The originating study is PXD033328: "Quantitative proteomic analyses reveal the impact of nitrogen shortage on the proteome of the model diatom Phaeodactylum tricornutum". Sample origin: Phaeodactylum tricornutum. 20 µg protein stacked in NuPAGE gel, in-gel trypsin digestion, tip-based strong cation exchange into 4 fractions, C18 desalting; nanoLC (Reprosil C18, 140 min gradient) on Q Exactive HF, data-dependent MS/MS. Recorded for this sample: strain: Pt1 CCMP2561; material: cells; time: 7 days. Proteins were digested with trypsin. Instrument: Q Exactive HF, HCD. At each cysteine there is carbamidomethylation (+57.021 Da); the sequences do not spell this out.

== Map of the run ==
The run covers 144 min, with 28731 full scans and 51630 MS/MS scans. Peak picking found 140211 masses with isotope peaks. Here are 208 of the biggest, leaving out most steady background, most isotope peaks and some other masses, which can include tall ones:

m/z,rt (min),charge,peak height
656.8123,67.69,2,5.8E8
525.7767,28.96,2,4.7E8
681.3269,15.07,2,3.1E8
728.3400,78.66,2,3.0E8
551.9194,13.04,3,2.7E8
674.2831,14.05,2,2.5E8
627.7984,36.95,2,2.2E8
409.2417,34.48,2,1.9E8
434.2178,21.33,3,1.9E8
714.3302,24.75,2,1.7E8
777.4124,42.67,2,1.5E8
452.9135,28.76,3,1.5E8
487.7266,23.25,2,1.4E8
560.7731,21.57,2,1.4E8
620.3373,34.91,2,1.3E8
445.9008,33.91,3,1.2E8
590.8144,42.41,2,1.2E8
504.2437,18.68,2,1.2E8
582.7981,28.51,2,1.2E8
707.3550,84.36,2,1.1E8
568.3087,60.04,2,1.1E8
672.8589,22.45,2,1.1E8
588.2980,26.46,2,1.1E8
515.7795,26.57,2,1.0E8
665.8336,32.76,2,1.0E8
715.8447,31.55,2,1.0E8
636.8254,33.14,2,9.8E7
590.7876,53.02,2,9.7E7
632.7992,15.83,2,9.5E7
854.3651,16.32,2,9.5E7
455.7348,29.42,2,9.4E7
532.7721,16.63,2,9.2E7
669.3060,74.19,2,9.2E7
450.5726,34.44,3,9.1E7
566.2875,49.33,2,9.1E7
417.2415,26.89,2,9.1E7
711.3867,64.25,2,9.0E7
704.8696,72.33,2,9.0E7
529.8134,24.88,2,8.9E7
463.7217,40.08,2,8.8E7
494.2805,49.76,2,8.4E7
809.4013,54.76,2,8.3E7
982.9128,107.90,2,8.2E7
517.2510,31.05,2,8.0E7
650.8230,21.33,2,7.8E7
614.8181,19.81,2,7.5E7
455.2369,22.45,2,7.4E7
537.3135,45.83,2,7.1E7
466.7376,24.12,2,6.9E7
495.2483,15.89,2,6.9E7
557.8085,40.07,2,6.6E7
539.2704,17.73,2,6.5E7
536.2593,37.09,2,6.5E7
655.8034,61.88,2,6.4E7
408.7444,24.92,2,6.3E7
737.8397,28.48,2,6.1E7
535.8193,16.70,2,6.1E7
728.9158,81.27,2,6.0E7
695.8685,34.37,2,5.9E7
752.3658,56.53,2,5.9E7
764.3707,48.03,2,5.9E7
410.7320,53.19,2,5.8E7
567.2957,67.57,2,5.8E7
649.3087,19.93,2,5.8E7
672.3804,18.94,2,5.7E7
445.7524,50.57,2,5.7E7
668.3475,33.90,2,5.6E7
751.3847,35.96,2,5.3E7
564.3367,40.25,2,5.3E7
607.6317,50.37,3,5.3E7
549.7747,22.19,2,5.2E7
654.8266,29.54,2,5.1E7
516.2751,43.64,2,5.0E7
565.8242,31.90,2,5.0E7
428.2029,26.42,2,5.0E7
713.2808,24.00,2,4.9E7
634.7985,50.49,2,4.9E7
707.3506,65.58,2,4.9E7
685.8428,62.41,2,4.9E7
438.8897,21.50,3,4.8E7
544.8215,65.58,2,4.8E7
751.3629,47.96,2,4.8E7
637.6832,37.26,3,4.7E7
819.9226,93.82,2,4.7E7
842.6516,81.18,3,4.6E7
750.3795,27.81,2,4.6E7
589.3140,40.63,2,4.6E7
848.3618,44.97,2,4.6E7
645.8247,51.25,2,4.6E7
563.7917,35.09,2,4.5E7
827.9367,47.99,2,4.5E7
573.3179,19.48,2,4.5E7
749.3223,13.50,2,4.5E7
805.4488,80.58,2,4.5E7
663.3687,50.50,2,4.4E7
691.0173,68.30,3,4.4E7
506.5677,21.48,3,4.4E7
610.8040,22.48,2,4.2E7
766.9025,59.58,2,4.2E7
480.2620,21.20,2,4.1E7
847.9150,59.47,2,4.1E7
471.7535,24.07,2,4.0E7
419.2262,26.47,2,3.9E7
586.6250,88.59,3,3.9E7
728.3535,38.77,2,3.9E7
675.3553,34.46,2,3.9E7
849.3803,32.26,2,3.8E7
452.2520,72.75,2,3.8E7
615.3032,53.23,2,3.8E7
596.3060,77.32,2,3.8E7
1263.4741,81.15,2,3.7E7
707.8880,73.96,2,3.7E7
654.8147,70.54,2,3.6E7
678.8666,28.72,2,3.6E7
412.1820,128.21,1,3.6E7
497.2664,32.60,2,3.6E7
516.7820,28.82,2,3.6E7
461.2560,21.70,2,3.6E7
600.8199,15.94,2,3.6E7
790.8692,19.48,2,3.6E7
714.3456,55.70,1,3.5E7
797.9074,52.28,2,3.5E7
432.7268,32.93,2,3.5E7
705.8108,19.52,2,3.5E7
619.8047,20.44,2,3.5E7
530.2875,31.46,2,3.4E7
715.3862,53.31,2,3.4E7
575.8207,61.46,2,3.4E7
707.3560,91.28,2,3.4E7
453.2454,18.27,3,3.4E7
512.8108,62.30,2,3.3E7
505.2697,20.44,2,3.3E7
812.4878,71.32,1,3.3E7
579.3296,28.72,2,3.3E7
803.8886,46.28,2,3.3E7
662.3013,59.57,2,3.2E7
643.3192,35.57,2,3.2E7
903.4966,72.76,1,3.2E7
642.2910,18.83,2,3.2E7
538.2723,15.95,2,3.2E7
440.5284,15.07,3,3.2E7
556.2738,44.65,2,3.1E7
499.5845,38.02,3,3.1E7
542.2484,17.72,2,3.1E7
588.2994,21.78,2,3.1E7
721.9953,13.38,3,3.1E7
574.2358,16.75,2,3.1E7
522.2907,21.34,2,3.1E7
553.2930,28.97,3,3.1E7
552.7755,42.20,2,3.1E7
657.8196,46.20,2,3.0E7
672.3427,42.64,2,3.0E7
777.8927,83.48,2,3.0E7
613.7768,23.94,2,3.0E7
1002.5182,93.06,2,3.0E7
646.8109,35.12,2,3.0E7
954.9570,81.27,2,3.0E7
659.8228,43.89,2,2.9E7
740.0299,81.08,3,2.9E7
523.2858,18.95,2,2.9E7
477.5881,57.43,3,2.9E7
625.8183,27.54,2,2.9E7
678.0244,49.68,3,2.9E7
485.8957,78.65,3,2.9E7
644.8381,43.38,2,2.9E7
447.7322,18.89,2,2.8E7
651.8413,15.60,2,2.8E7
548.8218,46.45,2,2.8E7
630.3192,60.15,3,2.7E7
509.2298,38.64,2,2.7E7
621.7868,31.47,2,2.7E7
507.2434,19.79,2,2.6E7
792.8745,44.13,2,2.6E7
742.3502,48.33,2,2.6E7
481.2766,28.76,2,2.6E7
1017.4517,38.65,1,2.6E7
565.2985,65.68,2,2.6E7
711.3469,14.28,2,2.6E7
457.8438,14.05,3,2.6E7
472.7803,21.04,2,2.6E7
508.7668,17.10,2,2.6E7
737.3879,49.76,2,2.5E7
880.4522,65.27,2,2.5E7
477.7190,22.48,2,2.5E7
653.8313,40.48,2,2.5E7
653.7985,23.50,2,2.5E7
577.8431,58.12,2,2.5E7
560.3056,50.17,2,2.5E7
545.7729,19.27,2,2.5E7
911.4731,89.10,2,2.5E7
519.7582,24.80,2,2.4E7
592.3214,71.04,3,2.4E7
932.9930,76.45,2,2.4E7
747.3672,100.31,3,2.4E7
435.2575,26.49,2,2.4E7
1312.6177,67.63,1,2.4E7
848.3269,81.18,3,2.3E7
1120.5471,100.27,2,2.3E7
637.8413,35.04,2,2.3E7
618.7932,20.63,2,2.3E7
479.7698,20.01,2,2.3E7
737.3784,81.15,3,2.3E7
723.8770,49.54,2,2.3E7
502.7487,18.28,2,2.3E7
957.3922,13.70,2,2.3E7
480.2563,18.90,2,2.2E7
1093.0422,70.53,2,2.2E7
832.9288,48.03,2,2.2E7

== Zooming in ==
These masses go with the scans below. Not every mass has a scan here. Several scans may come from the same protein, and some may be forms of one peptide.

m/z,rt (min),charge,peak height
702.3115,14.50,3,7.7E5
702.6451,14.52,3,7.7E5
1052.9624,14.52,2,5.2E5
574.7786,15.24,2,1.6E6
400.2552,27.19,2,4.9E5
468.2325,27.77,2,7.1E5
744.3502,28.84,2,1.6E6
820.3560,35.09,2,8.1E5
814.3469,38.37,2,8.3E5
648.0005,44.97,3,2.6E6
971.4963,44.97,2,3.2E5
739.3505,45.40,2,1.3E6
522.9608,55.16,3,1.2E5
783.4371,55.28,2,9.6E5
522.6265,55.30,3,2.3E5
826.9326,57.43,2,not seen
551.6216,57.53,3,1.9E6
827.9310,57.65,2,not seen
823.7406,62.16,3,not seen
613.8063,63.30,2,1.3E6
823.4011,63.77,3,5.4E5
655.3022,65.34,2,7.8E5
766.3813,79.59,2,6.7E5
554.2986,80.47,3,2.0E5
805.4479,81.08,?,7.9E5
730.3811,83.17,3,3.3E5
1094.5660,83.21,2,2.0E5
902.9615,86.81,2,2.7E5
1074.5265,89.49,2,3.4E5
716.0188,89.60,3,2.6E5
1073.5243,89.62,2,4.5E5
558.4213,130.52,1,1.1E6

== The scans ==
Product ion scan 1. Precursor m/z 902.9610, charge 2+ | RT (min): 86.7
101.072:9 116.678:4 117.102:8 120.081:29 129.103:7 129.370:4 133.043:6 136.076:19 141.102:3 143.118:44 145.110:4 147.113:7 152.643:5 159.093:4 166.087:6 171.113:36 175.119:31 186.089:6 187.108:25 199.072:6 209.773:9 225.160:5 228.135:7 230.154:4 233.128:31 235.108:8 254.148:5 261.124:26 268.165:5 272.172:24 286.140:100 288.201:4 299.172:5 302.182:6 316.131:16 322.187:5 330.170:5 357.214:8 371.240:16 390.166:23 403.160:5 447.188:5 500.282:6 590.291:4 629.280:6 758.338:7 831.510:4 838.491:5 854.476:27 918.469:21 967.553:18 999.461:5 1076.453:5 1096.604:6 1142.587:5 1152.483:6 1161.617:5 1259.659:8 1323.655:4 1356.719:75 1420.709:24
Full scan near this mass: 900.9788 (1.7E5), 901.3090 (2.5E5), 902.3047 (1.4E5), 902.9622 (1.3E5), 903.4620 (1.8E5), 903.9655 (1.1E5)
Proposed sequence: GIDVPYEIGTM(+15.99)IEVPR (secure, 99%)
Marked peaks:
175.119 → y1
272.172 → y2
371.240 → y3
500.282 → y4
918.469 → y8
1323.655 → y11
1420.709 → y12
171.113 → b2
286.140 → b3
854.476 → y8-CH4SO
967.553 → y9-CH4SO
1096.604 → y10-CH4SO
1142.587 → y10-H2O
1259.659 → y11-CH4SO
1356.719 → y12-CH4SO
143.118 → a2
233.128 → int(PY-CO)
261.124 → int(PY)
390.166 → int(PYE)
136.076 → imm. Y

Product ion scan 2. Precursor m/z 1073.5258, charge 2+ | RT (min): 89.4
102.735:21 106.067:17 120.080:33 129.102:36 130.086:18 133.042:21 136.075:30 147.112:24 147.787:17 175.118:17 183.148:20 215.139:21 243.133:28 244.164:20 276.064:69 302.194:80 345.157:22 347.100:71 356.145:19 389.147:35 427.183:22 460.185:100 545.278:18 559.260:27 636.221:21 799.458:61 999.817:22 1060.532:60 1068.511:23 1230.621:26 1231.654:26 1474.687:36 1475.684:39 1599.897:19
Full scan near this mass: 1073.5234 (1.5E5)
Proposed sequence: IACDLVDEGICTPEEALLK (probable, 90%)
Marked peaks:
147.112 → y1
799.458 → y7
1060.532 → y9
1230.621 → y11
1474.687 → y13
345.157 → b3
460.185 → b4
129.102 → y1-H2O
130.086 → y1-NH3
1068.511 → b10-H2O
347.100 → int(ACD)
356.145 → int(PEE)
389.147 → int(CDL)
427.183 → int(PEEA)
133.042 → imm. C(cam)
1475.684 → y13 13C

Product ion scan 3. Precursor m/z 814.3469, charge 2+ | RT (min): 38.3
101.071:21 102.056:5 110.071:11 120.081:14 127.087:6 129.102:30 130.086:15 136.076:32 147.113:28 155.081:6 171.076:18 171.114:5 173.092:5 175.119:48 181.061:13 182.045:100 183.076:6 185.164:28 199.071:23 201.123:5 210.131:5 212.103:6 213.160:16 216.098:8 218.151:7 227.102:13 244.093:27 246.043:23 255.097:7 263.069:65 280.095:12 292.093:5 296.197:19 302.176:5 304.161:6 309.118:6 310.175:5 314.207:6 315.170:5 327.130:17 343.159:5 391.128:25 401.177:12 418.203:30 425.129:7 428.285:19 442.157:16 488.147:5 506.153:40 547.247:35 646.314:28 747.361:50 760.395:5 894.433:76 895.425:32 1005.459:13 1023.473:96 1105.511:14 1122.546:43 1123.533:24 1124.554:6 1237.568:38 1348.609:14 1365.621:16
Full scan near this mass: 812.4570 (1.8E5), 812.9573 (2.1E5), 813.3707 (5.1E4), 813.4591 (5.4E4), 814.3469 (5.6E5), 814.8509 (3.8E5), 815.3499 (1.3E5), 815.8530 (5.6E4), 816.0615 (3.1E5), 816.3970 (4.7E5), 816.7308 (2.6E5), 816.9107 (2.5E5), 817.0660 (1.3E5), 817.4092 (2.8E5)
Proposed sequence: DM(+15.99)QDVEFTVENER (secure, 99%)
Marked peaks:
175.119 → y1
304.161 → y2
418.203 → y3
547.247 → y4
646.314 → y5
747.361 → y6
894.433 → y7
1023.473 → y8
1122.546 → y9
1237.568 → y10
1365.621 → y11
263.069 → b2
391.128 → b3
506.153 → b4
401.177 → y3-NH3
1005.459 → y8-H2O
1105.511 → y9-NH3
1348.609 → y11-NH3
199.071 → b2-CH4SO
327.130 → b3-CH4SO
442.157 → b4-CH4SO
488.147 → b4-H2O
201.123 → int(TV)
216.098 → int(QD-CO)
244.093 → int(QD)
343.159 → int(QDV)
101.071 → imm. Q
102.056 → imm. E
120.081 → imm. F

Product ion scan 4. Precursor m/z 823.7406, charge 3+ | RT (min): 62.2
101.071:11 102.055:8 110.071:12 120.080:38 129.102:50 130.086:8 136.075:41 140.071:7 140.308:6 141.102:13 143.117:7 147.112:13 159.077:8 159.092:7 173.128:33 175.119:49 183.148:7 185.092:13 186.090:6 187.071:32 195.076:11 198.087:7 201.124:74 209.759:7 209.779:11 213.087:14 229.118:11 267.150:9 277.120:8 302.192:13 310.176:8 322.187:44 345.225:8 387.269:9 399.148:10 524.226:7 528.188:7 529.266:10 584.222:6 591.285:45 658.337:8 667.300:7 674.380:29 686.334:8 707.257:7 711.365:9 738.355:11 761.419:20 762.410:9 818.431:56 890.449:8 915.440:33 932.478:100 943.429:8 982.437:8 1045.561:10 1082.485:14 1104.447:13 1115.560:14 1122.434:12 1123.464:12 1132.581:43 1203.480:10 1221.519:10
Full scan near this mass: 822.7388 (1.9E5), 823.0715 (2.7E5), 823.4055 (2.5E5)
Proposed sequence: ETGEEFKEGDVISINGSTGEIVR with an M+3 precursor (probable, 90%)
Marked peaks:
175.119 → y1
387.269 → y3
674.380 → y6
761.419 → y7
818.431 → y8
932.478 → y9
1045.561 → y10
1132.581 → y11
1221.519 → b11
915.440 → y9-NH3
1115.560 → y11-NH3
213.087 → b2-H2O
399.148 → b4-H2O
528.188 → b5-H2O
1104.447 → b10-H2O
102.055 → a1
159.077 → int(TG)
173.128 → int(IS-CO)
187.071 → int(GE)
201.124 → int(IS)
277.120 → int(EF)
120.080 → imm. F

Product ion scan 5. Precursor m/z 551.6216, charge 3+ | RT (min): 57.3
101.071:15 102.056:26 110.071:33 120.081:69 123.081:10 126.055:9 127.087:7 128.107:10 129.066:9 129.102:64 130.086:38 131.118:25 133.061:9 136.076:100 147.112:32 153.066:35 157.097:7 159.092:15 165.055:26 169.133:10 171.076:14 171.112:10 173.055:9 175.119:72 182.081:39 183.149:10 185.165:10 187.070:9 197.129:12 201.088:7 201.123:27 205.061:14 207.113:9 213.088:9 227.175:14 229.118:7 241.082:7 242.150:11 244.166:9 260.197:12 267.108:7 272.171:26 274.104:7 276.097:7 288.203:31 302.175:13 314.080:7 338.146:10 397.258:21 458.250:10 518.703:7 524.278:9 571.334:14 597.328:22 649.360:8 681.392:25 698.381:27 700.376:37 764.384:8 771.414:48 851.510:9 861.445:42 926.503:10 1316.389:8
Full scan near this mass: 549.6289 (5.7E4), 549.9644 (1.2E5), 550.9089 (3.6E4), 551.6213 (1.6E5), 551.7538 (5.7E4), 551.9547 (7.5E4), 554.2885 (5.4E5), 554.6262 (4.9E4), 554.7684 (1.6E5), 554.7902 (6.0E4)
Proposed sequence: VGVQDDIDLTAEHLK (secure, 99%)
Marked peaks:
147.112 → y1
260.197 → y2
397.258 → y3
597.328 → y5
698.381 → y6
926.503 → y8
157.097 → b2
130.086 → y1-NH3
129.102 → a2
338.146 → int(AEH)
101.071 → imm. Q
102.056 → imm. E
110.071 → imm. H

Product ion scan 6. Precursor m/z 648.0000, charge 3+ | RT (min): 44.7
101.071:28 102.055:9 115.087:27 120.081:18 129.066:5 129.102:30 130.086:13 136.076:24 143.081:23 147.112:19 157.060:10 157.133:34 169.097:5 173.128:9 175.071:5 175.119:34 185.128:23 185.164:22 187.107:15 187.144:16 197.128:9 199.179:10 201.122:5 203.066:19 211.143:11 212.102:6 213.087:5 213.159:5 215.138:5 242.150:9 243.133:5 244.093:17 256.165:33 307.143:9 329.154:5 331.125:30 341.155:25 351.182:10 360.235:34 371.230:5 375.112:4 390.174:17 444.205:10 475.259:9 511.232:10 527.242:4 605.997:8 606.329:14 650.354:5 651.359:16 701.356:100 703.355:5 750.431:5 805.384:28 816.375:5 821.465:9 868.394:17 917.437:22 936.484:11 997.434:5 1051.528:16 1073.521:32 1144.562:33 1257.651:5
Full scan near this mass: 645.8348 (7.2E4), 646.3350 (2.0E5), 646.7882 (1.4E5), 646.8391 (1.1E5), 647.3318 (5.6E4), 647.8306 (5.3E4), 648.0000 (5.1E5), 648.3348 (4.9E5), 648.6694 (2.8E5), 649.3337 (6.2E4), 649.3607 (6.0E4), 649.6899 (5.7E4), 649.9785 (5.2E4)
Proposed sequence: AALVSDQIAGVTDPEDGKR (secure, 99%)
Marked peaks:
175.119 → y1
360.235 → y3
475.259 → y4
701.356 → y6
351.182 → y6++
917.437 → y8
1073.521 → y10
1144.562 → y11
1257.651 → y12
143.081 → b2
256.165 → b3
115.087 → a2
242.150 → int(IAG)
331.125 → int(SDQ)
371.230 → int(ALVS)
444.205 → int(SDQI)
527.242 → int(PEDGK)
101.071 → imm. Q
102.055 → imm. E

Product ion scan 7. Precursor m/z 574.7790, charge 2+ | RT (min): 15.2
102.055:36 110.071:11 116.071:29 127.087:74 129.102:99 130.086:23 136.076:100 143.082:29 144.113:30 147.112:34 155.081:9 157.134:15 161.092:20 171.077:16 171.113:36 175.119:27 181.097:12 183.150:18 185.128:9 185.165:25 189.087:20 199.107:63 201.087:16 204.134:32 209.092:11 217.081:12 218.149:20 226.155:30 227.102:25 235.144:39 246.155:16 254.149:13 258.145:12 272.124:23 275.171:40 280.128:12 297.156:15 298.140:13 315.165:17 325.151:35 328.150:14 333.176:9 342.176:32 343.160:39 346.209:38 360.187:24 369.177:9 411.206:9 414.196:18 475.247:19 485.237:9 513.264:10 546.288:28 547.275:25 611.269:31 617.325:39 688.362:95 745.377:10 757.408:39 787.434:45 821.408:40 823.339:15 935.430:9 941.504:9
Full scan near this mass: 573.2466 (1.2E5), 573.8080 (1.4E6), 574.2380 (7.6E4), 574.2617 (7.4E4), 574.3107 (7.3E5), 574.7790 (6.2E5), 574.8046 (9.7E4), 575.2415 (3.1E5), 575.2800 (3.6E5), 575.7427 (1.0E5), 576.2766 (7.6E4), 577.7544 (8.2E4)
Proposed sequence: TPEPISTM(+15.99)EK (probable, 90%)
Marked peaks:
147.112 → y1
611.269 → y5
821.408 → y7
411.206 → y7++
199.107 → b2
328.150 → b3
129.102 → y1-H2O
130.086 → y1-NH3
258.145 → y2-H2O
547.275 → y5-CH4SO
757.408 → y7-CH4SO
181.097 → b2-H2O
171.113 → a2
102.055 → imm. E

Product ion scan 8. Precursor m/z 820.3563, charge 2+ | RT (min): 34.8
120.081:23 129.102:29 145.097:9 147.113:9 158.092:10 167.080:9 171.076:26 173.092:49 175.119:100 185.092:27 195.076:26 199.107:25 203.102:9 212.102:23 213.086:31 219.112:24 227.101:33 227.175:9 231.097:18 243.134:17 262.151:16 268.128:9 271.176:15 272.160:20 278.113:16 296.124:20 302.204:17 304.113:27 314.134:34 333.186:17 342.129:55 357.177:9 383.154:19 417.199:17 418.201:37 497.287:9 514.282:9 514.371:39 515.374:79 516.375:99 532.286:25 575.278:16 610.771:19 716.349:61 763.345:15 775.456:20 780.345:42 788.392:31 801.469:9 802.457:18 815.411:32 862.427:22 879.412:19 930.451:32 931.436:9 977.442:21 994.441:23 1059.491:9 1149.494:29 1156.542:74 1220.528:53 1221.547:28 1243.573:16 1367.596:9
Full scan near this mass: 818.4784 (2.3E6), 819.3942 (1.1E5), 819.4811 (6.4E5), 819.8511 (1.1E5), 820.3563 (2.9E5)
Proposed sequence: ETTSPEDVGGM(+15.99)WASR with an M+1 precursor (secure, 99%)
Marked peaks:
175.119 → y1
262.151 → y2
333.186 → y3
780.345 → y7
879.412 → y8
994.441 → y9
1220.528 → y11
610.771 → y11++
231.097 → b2
158.092 → y1-NH3
716.349 → y7-CH4SO
815.411 → y8-CH4SO
1059.491 → y10-CH4SO
1156.542 → y11-CH4SO
1243.573 → y12-CH4SO
213.086 → b2-H2O
314.134 → b3-H2O
203.102 → a2
342.129 → int(PED)

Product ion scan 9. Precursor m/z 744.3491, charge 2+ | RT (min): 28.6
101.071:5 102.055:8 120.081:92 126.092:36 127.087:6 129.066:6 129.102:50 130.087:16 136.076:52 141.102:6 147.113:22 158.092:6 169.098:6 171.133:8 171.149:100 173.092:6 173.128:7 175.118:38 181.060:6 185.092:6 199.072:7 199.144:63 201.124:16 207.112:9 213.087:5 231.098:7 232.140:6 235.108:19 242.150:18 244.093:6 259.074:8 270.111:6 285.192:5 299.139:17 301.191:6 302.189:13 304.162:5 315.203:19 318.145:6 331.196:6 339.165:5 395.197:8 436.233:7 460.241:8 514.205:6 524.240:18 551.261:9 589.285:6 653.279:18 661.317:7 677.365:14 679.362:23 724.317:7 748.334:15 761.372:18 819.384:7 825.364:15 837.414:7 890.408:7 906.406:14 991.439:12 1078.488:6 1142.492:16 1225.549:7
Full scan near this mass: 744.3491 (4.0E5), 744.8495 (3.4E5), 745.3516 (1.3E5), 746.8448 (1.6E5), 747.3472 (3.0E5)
Proposed sequence: VVFSTETAEEM(+15.99)TK (secure, 99%)
Marked peaks:
147.113 → y1
395.197 → y3
524.240 → y4
653.279 → y5
724.317 → y6
825.364 → y7
1142.492 → y10
199.144 → b2
129.102 → y1-H2O
130.087 → y1-NH3
331.196 → y3-CH4SO
460.241 → y4-CH4SO
589.285 → y5-CH4SO
761.372 → y7-CH4SO
890.408 → y8-CH4SO
1078.488 → y10-CH4SO
171.149 → a2
102.055 → imm. E
120.081 → imm. F

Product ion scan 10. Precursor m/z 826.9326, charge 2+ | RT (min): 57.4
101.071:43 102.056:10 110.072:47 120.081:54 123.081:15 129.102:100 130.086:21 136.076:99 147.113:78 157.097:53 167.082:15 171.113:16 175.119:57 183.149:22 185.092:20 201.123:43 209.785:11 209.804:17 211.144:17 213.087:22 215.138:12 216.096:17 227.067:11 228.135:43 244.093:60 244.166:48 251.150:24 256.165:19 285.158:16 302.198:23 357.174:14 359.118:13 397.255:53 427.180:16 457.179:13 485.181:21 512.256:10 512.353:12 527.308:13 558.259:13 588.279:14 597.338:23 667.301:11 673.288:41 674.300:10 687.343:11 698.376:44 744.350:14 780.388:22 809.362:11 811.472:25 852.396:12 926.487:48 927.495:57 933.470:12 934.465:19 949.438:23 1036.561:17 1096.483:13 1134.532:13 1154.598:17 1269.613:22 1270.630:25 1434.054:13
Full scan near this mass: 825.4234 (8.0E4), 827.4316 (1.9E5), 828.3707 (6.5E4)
The same neutral mass as scan 5, in a different charge state and at about the same time. Shared peaks include that scan's b2, y1, y3, y5, y6 and y8.
Proposed sequence: VGVQDDIDLTAEHLK (probable, 90%)
Marked peaks:
147.113 → y1
397.255 → y3
597.338 → y5
698.376 → y6
811.472 → y7
926.487 → y8
1154.598 → y10
1269.613 → y11
157.097 → b2
256.165 → b3
130.086 → y1-NH3
129.102 → a2
359.118 → int(QDD)
101.071 → imm. Q
102.056 → imm. E
110.072 → imm. H

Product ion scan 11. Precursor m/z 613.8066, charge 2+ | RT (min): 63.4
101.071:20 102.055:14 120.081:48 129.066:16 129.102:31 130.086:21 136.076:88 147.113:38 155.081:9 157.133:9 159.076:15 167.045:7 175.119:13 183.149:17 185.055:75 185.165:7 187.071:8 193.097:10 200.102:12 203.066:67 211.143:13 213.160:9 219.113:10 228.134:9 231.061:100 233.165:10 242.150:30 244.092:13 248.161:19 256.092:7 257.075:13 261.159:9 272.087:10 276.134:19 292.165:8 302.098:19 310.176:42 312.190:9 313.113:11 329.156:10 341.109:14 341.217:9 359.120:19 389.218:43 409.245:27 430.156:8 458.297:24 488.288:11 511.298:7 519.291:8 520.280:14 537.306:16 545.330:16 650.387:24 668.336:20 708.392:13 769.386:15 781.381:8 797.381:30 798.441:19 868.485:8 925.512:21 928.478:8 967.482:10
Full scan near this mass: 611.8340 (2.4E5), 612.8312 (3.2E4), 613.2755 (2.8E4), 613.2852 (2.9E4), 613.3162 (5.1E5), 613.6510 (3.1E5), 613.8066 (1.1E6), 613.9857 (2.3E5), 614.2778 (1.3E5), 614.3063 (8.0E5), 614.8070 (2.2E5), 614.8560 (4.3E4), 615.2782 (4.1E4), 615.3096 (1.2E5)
Proposed sequence: DDAGAFLQVYK (secure, 99%)
Marked peaks:
147.113 → y1
310.176 → y2
409.245 → y3
537.306 → y4
650.387 → y5
868.485 → y7
925.512 → y8
231.061 → b2
302.098 → b3
359.120 → b4
430.156 → b5
129.102 → y1-H2O
130.086 → y1-NH3
292.165 → y2-H2O
519.291 → y4-H2O
520.280 → y4-NH3
341.109 → b4-H2O
203.066 → a2
129.066 → int(AG)
159.076 → int(DA-CO)
187.071 → int(DA)
200.102 → int(AGA)
219.113 → int(AF)
228.134 → int(QV)
233.165 → int(FL-CO)
242.150 → int(LQ)
244.092 → int(DAG)
261.159 → int(FL)
276.134 → int(GAF)
341.217 → int(LQV)
389.218 → int(FLQ)
488.288 → int(FLQV)
101.071 → imm. Q
120.081 → imm. F
136.076 → imm. Y
Apparently also in the isolation window: DGRPIEELGYYSPITK (3+), giving y2 248.161, b3 329.156, y4 458.297, y5 545.330, b6 668.336, y6 708.392, b7 797.381, y8 928.478, b9 967.482

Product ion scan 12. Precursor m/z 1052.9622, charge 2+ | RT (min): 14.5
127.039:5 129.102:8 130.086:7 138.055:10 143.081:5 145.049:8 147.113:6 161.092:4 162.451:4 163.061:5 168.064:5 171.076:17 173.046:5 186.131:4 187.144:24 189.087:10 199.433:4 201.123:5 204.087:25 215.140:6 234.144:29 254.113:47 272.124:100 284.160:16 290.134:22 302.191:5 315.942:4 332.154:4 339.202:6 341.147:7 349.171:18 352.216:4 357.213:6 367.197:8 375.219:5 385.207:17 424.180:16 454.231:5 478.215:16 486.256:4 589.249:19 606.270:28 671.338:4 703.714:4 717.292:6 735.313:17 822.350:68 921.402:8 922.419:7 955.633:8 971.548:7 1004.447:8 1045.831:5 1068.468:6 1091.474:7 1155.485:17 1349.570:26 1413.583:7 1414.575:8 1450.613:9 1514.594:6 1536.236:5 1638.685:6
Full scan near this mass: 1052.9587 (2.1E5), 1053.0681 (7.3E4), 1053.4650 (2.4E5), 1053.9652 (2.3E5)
Proposed sequence: TSTISTTGSNSM(+15.99)VSEQEDSK (secure, 99%)
Marked peaks:
147.113 → y1
234.144 → y2
349.171 → y3
478.215 → y4
606.270 → y5
735.313 → y6
822.350 → y7
921.402 → y8
1068.468 → y9
1155.485 → y10
1413.583 → y13
189.087 → b2
290.134 → b3
129.102 → y1-H2O
130.086 → y1-NH3
589.249 → y5-NH3
1004.447 → y9-CH4SO
171.076 → b2-H2O
272.124 → b3-H2O
385.207 → b4-H2O
161.092 → a2
187.144 → int(TI-CO)
201.123 → int(IS)
215.140 → int(TI)
1414.575 → y13 13C

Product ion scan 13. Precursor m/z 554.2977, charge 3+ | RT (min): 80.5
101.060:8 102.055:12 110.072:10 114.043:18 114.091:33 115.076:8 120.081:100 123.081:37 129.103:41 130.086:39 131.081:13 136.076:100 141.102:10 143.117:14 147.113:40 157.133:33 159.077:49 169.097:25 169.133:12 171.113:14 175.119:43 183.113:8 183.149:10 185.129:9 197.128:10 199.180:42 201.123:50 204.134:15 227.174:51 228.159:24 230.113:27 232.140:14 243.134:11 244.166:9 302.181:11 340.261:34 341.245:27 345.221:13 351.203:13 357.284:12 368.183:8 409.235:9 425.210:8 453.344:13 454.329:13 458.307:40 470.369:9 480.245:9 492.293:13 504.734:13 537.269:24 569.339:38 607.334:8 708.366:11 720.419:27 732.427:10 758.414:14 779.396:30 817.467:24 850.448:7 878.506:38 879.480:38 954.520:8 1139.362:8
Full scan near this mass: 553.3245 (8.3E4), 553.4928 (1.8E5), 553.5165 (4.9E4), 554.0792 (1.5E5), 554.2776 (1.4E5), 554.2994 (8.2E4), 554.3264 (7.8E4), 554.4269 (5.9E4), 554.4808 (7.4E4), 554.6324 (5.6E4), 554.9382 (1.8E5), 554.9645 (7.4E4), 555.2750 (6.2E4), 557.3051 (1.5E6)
Proposed sequence: VAIETTVPALEGEFGK (secure, 99%)
Marked peaks:
147.113 → y1
204.134 → y2
351.203 → y3
480.245 → y4
537.269 → y5
779.396 → y7
171.113 → b2
129.103 → y1-H2O
130.086 → y1-NH3
143.117 → a2
102.055 → imm. E
120.081 → imm. F

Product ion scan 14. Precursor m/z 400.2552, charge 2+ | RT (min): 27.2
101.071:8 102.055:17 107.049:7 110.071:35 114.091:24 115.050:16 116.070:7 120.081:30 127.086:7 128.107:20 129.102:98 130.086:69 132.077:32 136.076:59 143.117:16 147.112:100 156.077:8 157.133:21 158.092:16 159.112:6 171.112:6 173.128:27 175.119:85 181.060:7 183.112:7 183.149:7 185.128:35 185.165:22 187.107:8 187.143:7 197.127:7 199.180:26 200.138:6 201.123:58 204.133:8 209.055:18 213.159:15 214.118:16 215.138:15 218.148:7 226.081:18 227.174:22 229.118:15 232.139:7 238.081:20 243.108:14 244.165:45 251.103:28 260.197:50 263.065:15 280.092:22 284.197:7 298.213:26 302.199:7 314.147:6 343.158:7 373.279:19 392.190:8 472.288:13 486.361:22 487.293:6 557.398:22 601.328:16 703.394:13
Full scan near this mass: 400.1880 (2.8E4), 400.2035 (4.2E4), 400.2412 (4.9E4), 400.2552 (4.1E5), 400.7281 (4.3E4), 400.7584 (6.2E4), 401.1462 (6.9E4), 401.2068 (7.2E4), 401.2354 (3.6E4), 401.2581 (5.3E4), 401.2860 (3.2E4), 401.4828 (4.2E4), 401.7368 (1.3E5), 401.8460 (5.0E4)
Proposed sequence: NQALLIK (secure, 98%)
Marked peaks:
147.112 → y1
260.197 → y2
373.279 → y3
486.361 → y4
557.398 → y5
243.108 → b2
314.147 → b3
129.102 → y1-H2O
130.086 → y1-NH3
226.081 → b2-NH3
298.213 → int(ALL)
101.071 → imm. Q

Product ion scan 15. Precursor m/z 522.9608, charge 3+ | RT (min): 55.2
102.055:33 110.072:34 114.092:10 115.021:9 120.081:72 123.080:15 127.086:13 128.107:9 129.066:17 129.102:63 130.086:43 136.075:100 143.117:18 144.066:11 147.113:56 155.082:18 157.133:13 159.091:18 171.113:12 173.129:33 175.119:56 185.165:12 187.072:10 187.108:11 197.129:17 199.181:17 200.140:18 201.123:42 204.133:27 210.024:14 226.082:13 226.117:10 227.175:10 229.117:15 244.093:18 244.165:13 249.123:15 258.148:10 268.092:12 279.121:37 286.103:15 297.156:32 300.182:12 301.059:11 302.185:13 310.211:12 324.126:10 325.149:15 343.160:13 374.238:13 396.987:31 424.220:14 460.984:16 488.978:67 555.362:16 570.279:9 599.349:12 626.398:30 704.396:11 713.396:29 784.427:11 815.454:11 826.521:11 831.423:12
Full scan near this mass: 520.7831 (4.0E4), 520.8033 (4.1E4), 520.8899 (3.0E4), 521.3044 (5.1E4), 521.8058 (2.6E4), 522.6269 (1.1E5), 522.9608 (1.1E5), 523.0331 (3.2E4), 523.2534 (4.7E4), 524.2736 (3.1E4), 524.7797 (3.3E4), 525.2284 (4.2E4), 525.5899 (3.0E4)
Proposed sequence: ENVVAVGLAGGPGAAVGK with an M+1 precursor (probable, 90%)
Marked peaks:
147.113 → y1
204.133 → y2
374.238 → y4
599.349 → y7
300.182 → y7++
713.396 → y9
784.427 → y10
244.093 → b2
343.160 → b3
129.102 → y1-H2O
130.086 → y1-NH3
187.108 → y2-NH3
226.082 → b2-H2O
325.149 → b3-H2O
424.220 → b4-H2O
102.055 → a1
226.117 → int(PGA)
297.156 → int(PGAA)

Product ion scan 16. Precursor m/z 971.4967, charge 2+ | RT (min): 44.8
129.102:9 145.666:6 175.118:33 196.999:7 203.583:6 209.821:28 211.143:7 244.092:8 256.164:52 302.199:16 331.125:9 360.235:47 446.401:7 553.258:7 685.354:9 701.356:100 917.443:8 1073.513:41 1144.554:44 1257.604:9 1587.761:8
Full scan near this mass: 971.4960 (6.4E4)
The same neutral mass as scan 6, in a different charge state and at about the same time. Recurring here: scan 6's b3, y1, y3, y6, y8, y10 and y11.
Proposed sequence: AALVSDQIAGVTDPEDGKR (secure, 99%)
Marked peaks:
175.118 → y1
360.235 → y3
701.356 → y6
917.443 → y8
1073.513 → y10
1144.554 → y11
1587.761 → y15
256.164 → b3
685.354 → b7
244.092 → int(DQ)
331.125 → int(SDQ)

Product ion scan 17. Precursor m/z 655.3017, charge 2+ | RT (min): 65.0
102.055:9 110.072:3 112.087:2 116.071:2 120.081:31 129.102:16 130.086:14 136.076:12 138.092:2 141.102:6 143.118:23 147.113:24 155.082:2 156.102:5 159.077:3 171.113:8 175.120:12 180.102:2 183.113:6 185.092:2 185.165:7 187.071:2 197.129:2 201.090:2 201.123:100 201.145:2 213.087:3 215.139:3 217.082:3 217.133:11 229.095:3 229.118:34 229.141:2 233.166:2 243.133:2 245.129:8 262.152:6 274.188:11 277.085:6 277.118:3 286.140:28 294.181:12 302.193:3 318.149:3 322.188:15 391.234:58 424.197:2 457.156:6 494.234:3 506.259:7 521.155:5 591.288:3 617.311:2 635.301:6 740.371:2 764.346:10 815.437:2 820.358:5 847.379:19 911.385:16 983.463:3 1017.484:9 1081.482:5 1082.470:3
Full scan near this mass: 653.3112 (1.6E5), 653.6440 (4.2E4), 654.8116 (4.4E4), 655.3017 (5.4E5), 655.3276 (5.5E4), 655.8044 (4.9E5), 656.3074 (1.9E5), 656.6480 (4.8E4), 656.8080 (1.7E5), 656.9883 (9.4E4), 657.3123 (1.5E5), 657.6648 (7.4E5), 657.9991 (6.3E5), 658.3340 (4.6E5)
Proposed sequence: DLGIM(+15.99)EEDPFK (secure, 99%)
Marked peaks:
147.113 → y1
294.181 → y2
391.234 → y3
506.259 → y4
635.301 → y5
764.346 → y6
911.385 → y7
1081.482 → y9
229.118 → b2
286.140 → b3
129.102 → y1-H2O
130.086 → y1-NH3
847.379 → y7-CH4SO
1017.484 → y9-CH4SO
201.123 → a2
143.118 → int(LG-CO)
171.113 → int(LG)
185.092 → int(DP-CO)
213.087 → int(DP)
217.133 → int(PF-CO)
245.129 → int(PF)
277.085 → int(M(+15.99)E)
318.149 → int(GIM(+15.99))
521.155 → int(M(+15.99)EED)
102.055 → imm. E
120.081 → imm. F

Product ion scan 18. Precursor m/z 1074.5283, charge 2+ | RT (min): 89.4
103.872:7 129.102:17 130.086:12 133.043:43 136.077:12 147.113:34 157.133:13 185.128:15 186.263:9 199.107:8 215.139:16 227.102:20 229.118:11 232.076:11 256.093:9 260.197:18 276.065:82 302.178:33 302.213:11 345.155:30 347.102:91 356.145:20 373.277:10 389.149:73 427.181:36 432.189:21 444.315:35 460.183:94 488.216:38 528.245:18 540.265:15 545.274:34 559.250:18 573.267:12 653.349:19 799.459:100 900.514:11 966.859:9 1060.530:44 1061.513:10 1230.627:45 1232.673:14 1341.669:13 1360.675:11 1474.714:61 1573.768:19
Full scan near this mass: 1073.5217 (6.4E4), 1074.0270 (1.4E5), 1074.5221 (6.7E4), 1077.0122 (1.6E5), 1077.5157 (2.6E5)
Proposed sequence: IACDLVDEGICTPEEALLK with an M+2 precursor (secure, 99%)
Marked peaks:
147.113 → y1
260.197 → y2
373.277 → y3
444.315 → y4
799.459 → y7
900.514 → y8
1060.530 → y9
1230.627 → y11
1474.714 → y13
1573.768 → y14
185.128 → b2
345.155 → b3
460.183 → b4
573.267 → b5
129.102 → y1-H2O
130.086 → y1-NH3
1341.669 → y12-H2O
157.133 → a2
432.189 → a4
545.274 → a5
199.107 → int(TP)
227.102 → int(PE)
229.118 → int(DL)
232.076 → int(AC)
276.065 → int(CD)
347.102 → int(ACD)
356.145 → int(PEE)
389.149 → int(CDL)
427.181 → int(PEEA)
488.216 → int(CDLV)
540.265 → int(PEEAL)
653.349 → int(PEEALL)
133.043 → imm. C(cam)

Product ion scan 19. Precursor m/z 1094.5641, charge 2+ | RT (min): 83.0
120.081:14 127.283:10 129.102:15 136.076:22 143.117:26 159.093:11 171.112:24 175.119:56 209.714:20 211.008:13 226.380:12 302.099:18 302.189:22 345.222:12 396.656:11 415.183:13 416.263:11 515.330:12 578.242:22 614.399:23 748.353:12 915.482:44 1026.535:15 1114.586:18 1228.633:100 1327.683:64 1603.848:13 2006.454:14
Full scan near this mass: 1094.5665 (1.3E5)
Proposed sequence: AVLN(+0.98)GEYLVNAQGEDVVAGIR (probable, 90%)
Marked peaks:
175.119 → y1
345.222 → y3
416.263 → y4
515.330 → y5
614.399 → y6
915.482 → y9
1114.586 → y11
1228.633 → y12
1327.683 → y13
1603.848 → y15
171.112 → b2
748.353 → b7
1026.535 → y10-NH3
143.117 → a2
302.099 → int(N(+0.98)GE)
415.183 → int(LN(+0.98)GE)
136.076 → imm. Y

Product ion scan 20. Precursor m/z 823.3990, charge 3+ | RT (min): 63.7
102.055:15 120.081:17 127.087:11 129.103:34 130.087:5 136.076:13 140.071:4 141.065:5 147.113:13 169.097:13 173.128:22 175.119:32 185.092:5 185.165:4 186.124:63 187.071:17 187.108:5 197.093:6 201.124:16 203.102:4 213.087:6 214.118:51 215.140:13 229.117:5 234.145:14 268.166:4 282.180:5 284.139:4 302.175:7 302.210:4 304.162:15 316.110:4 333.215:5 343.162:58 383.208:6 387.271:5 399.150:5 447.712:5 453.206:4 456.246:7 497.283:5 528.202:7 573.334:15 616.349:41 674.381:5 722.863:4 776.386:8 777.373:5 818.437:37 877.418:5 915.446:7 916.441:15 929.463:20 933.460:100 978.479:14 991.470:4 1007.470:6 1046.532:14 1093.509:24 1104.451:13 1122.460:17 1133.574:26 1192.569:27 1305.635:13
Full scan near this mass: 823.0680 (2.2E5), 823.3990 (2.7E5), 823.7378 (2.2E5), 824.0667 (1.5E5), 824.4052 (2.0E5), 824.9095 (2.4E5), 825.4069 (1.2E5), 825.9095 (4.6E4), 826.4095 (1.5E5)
Proposed sequence: ETGEEFKEGDVISIN(+0.98)GSTGEIVR with an M+1 precursor (probable, 90%)
Marked peaks:
175.119 → y1
387.271 → y3
573.334 → y5
674.381 → y6
818.437 → y8
933.460 → y9
1046.532 → y10
1133.574 → y11
1122.460 → b10
915.446 → y9-H2O
916.441 → y9-NH3
213.087 → b2-H2O
399.150 → b4-H2O
1104.451 → b10-H2O
102.055 → a1
203.102 → a2
120.081 → imm. F

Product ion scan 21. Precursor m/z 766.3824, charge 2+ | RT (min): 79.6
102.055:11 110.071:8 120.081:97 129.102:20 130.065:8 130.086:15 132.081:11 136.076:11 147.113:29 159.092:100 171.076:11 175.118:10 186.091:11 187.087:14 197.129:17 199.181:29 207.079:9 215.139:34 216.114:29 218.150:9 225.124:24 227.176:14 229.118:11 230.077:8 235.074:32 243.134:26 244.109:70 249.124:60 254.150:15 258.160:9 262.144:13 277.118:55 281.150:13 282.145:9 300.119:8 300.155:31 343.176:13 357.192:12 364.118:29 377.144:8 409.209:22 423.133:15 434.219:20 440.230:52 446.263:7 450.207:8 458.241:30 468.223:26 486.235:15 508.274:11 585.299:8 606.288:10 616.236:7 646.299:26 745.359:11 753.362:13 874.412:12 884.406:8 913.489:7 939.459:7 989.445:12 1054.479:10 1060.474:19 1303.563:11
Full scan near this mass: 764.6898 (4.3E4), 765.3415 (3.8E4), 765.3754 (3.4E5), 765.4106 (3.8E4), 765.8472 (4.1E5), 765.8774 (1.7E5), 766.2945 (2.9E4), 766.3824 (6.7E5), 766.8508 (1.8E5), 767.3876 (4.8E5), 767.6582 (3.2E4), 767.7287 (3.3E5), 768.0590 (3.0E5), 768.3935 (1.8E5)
Proposed sequence: LLGWADEVPDVCR with an M+2 precursor (probable, 95%)
Marked peaks:
175.118 → y1
434.219 → y3
646.299 → y5
745.359 → y6
874.412 → y7
989.445 → y8
1060.474 → y9
1303.563 → y11
227.176 → b2
199.181 → a2
357.192 → int(LGW)
102.055 → imm. E
159.092 → imm. W

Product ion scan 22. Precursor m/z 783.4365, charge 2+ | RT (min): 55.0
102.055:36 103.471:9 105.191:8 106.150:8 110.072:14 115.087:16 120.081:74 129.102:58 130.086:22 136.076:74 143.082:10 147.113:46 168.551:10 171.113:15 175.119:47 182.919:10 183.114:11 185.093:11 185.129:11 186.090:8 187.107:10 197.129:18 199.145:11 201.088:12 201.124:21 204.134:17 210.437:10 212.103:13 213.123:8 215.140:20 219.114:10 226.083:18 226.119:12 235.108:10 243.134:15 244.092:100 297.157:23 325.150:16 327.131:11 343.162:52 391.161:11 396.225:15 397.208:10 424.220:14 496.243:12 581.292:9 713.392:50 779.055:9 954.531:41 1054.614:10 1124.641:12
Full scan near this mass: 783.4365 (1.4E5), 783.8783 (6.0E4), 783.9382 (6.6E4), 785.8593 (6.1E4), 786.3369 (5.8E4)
Proposed sequence: ENVVAVGLAGGPGAAVGK (probable, 90%)
Marked peaks:
147.113 → y1
204.134 → y2
713.392 → y9
954.531 → y12
1124.641 → y14
244.092 → b2
343.162 → b3
129.102 → y1-H2O
130.086 → y1-NH3
187.107 → y2-NH3
226.083 → b2-H2O
325.150 → b3-H2O
424.220 → b4-H2O
496.243 → b5-NH3
102.055 → a1
115.087 → int(AA-CO)
143.082 → int(AA)
171.113 → int(VA)
185.129 → int(LA)
199.145 → int(VV)
212.103 → int(GGP)
226.119 → int(PGA)
297.157 → int(PGAA)
396.225 → int(PGAAV)

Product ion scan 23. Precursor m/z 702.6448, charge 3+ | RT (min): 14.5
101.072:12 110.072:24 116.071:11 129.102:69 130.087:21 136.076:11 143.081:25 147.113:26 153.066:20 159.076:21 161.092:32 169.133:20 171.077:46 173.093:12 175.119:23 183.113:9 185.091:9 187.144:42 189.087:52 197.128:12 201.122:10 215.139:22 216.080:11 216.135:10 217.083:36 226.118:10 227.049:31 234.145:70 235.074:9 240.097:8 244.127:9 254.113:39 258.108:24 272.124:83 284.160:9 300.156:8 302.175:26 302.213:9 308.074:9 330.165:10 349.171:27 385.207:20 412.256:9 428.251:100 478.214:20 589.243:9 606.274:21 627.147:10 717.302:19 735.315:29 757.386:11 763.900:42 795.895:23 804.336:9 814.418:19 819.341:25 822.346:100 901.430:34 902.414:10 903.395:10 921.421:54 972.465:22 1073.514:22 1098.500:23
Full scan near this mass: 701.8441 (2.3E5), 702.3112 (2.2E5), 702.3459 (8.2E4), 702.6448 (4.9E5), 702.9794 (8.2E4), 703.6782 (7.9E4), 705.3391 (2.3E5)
Proposed sequence: TSTISTTGSNSM(+15.99)VSEQEDSK with an M+1 precursor (probable, 90%)
Marked peaks:
147.113 → y1
234.145 → y2
349.171 → y3
478.214 → y4
606.274 → y5
735.315 → y6
822.346 → y7
921.421 → y8
189.087 → b2
129.102 → y1-H2O
130.087 → y1-NH3
216.135 → y2-H2O
589.243 → y5-NH3
717.302 → y6-H2O
804.336 → y7-H2O
171.077 → b2-H2O
272.124 → b3-H2O
385.207 → b4-H2O
161.092 → a2
159.076 → int(TG)
183.113 → int(IS-H2O)
187.144 → int(TI-CO)
197.128 → int(TI-H2O)
201.122 → int(IS)
215.139 → int(TI)
217.083 → int(SE)
235.074 → int(SM(+15.99))
240.097 → int(EQ-H2O)
258.108 → int(EQ)
101.072 → imm. Q

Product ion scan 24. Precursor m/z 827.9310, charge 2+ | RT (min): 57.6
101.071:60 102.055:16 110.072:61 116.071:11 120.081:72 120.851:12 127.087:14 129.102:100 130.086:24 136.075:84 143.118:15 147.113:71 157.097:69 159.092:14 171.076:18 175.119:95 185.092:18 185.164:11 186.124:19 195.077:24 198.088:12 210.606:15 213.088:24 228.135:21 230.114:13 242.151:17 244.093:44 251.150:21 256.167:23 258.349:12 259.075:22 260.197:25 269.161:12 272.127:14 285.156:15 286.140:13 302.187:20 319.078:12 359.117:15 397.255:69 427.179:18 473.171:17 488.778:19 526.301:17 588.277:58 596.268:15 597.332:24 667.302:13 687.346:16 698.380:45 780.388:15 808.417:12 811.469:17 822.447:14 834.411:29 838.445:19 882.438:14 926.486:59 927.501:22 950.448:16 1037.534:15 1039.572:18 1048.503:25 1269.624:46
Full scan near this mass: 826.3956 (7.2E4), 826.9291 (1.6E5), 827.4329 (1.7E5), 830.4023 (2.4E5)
Proposed sequence: VGVQDDIDLTAEHLK with an M+2 precursor (secure, 99%)
Marked peaks:
147.113 → y1
260.197 → y2
397.255 → y3
526.301 → y4
597.332 → y5
698.380 → y6
811.469 → y7
926.486 → y8
1039.572 → y9
1269.624 → y11
157.097 → b2
256.167 → b3
130.086 → y1-NH3
596.268 → b6-H2O
129.102 → a2
285.156 → int(GVQ)
359.117 → int(QDD)
101.071 → imm. Q
102.055 → imm. E
110.072 → imm. H

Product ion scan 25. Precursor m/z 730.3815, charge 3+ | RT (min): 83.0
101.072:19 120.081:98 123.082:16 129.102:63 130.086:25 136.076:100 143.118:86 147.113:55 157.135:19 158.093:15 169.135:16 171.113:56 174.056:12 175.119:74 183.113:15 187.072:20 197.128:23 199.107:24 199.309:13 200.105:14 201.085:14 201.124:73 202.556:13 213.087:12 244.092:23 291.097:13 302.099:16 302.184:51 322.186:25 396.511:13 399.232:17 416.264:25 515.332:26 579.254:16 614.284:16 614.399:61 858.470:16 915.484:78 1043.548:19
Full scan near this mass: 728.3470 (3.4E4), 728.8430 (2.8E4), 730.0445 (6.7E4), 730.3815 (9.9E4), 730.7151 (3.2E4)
Proposed sequence: AVLN(+0.98)GEYLVNAQGEDVVAGIR with an M+1 precursor (favoured, 75%) / AVLNGEYLVN(+0.98)AQGEDVVAGIR with an M+1 precursor (outside chance, 10%) / other (outside chance, 15%)
Marked peaks under the best match:
175.119 → y1
416.264 → y4
515.332 → y5
614.399 → y6
858.470 → y8
915.484 → y9
1043.548 → y10
171.113 → b2
399.232 → b4
158.093 → y1-NH3
143.118 → a2
187.072 → int(GE)
200.105 → int(AQ)
302.099 → int(N(+0.98)GE)
101.072 → imm. Q
136.076 → imm. Y

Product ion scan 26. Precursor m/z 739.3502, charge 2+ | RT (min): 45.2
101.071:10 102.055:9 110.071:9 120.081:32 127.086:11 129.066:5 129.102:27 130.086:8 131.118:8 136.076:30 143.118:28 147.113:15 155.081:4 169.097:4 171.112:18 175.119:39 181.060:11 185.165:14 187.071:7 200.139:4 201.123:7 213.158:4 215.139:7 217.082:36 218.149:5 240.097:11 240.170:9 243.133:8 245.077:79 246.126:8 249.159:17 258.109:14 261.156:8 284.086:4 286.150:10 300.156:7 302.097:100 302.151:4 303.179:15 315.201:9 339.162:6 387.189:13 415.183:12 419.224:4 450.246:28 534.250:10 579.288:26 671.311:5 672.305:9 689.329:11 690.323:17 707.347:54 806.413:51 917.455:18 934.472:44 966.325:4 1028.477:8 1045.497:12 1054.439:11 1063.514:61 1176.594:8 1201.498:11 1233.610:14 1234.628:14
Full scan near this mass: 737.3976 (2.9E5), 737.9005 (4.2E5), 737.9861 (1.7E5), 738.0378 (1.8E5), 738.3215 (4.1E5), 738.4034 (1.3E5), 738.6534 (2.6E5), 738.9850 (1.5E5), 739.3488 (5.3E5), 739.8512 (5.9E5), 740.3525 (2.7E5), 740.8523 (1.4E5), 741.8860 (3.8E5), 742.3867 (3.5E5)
Proposed sequence: DEGLEQVQEFQR (secure, 99%)
Marked peaks:
175.119 → y1
303.179 → y2
450.246 → y3
579.288 → y4
707.347 → y5
806.413 → y6
934.472 → y7
1063.514 → y8
1176.594 → y9
1233.610 → y10
245.077 → b2
302.097 → b3
415.183 → b4
286.150 → y2-NH3
689.329 → y5-H2O
690.323 → y5-NH3
917.455 → y7-NH3
1045.497 → y8-H2O
284.086 → b3-H2O
217.082 → a2
387.189 → a4
143.118 → int(GL-CO)
171.112 → int(GL)
187.071 → int(EG)
215.139 → int(LE-CO)
240.097 → int(EQ-H2O)
243.133 → int(LE)
258.109 → int(EQ)
300.156 → int(EGL)
101.071 → imm. Q
102.055 → imm. E
120.081 → imm. F

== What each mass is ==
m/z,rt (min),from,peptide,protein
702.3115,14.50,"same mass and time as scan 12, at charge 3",TSTISTTGSNSM(+15.99)VSEQEDSK,PPdK
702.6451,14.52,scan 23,TSTISTTGSNSM(+15.99)VSEQEDSK with an M+1 precursor,PPdK
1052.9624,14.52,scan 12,TSTISTTGSNSM(+15.99)VSEQEDSK,PPdK
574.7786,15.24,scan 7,TPEPISTM(+15.99)EK,PPdK
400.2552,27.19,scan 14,NQALLIK,PPdK
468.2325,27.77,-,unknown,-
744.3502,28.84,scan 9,VVFSTETAEEM(+15.99)TK,PPdK
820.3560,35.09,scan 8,ETTSPEDVGGM(+15.99)WASR with an M+1 precursor,PPdK
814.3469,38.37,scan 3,DM(+15.99)QDVEFTVENER,PPdK
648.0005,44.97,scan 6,AALVSDQIAGVTDPEDGKR,PPdK
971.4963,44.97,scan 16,AALVSDQIAGVTDPEDGKR,PPdK
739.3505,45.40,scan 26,DEGLEQVQEFQR,PPdK
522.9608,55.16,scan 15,ENVVAVGLAGGPGAAVGK with an M+1 precursor,PPdK
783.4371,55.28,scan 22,ENVVAVGLAGGPGAAVGK,PPdK
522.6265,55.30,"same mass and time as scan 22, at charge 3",ENVVAVGLAGGPGAAVGK,PPdK
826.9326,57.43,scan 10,VGVQDDIDLTAEHLK,PPdK
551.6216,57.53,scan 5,VGVQDDIDLTAEHLK,PPdK
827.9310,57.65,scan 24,VGVQDDIDLTAEHLK with an M+2 precursor,PPdK
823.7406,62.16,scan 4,ETGEEFKEGDVISINGSTGEIVR with an M+3 precursor,PPdK
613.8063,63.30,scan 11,DDAGAFLQVYK,PPdK
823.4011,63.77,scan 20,ETGEEFKEGDVISIN(+0.98)GSTGEIVR with an M+1 precursor,PPdK
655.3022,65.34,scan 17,DLGIM(+15.99)EEDPFK,PPdK
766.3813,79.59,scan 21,LLGWADEVPDVCR with an M+2 precursor,PPdK
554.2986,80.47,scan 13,VAIETTVPALEGEFGK,PPdK
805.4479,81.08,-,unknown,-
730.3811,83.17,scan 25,AVLN(+0.98)GEYLVNAQGEDVVAGIR with an M+1 precursor (uncertain),PPdK
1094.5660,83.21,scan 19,AVLN(+0.98)GEYLVNAQGEDVVAGIR,PPdK
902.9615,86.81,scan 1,GIDVPYEIGTM(+15.99)IEVPR,PPdK
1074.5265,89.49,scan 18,IACDLVDEGICTPEEALLK with an M+2 precursor,PPdK
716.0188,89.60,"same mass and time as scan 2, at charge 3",IACDLVDEGICTPEEALLK,PPdK
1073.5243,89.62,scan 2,IACDLVDEGICTPEEALLK,PPdK
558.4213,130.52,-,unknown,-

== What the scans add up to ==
- Scans 1, 2, 3, 4, 5, 6, 7, 8, 9, 10, 11, 12, 13, 14, 15, 16, 17, 18, 19, 20, 21, 22, 23, 24, 25 and 26: 18 peptides of pyruvate, phosphate dikinase (PPdK, B7G585). These scans cover residues 89-108, 272-286, 373-403, 425-437, 456-474, 500-530, 538-552, 596-647, 694-705, 824-830, 841-875 and 897-918 of its 1011 residues.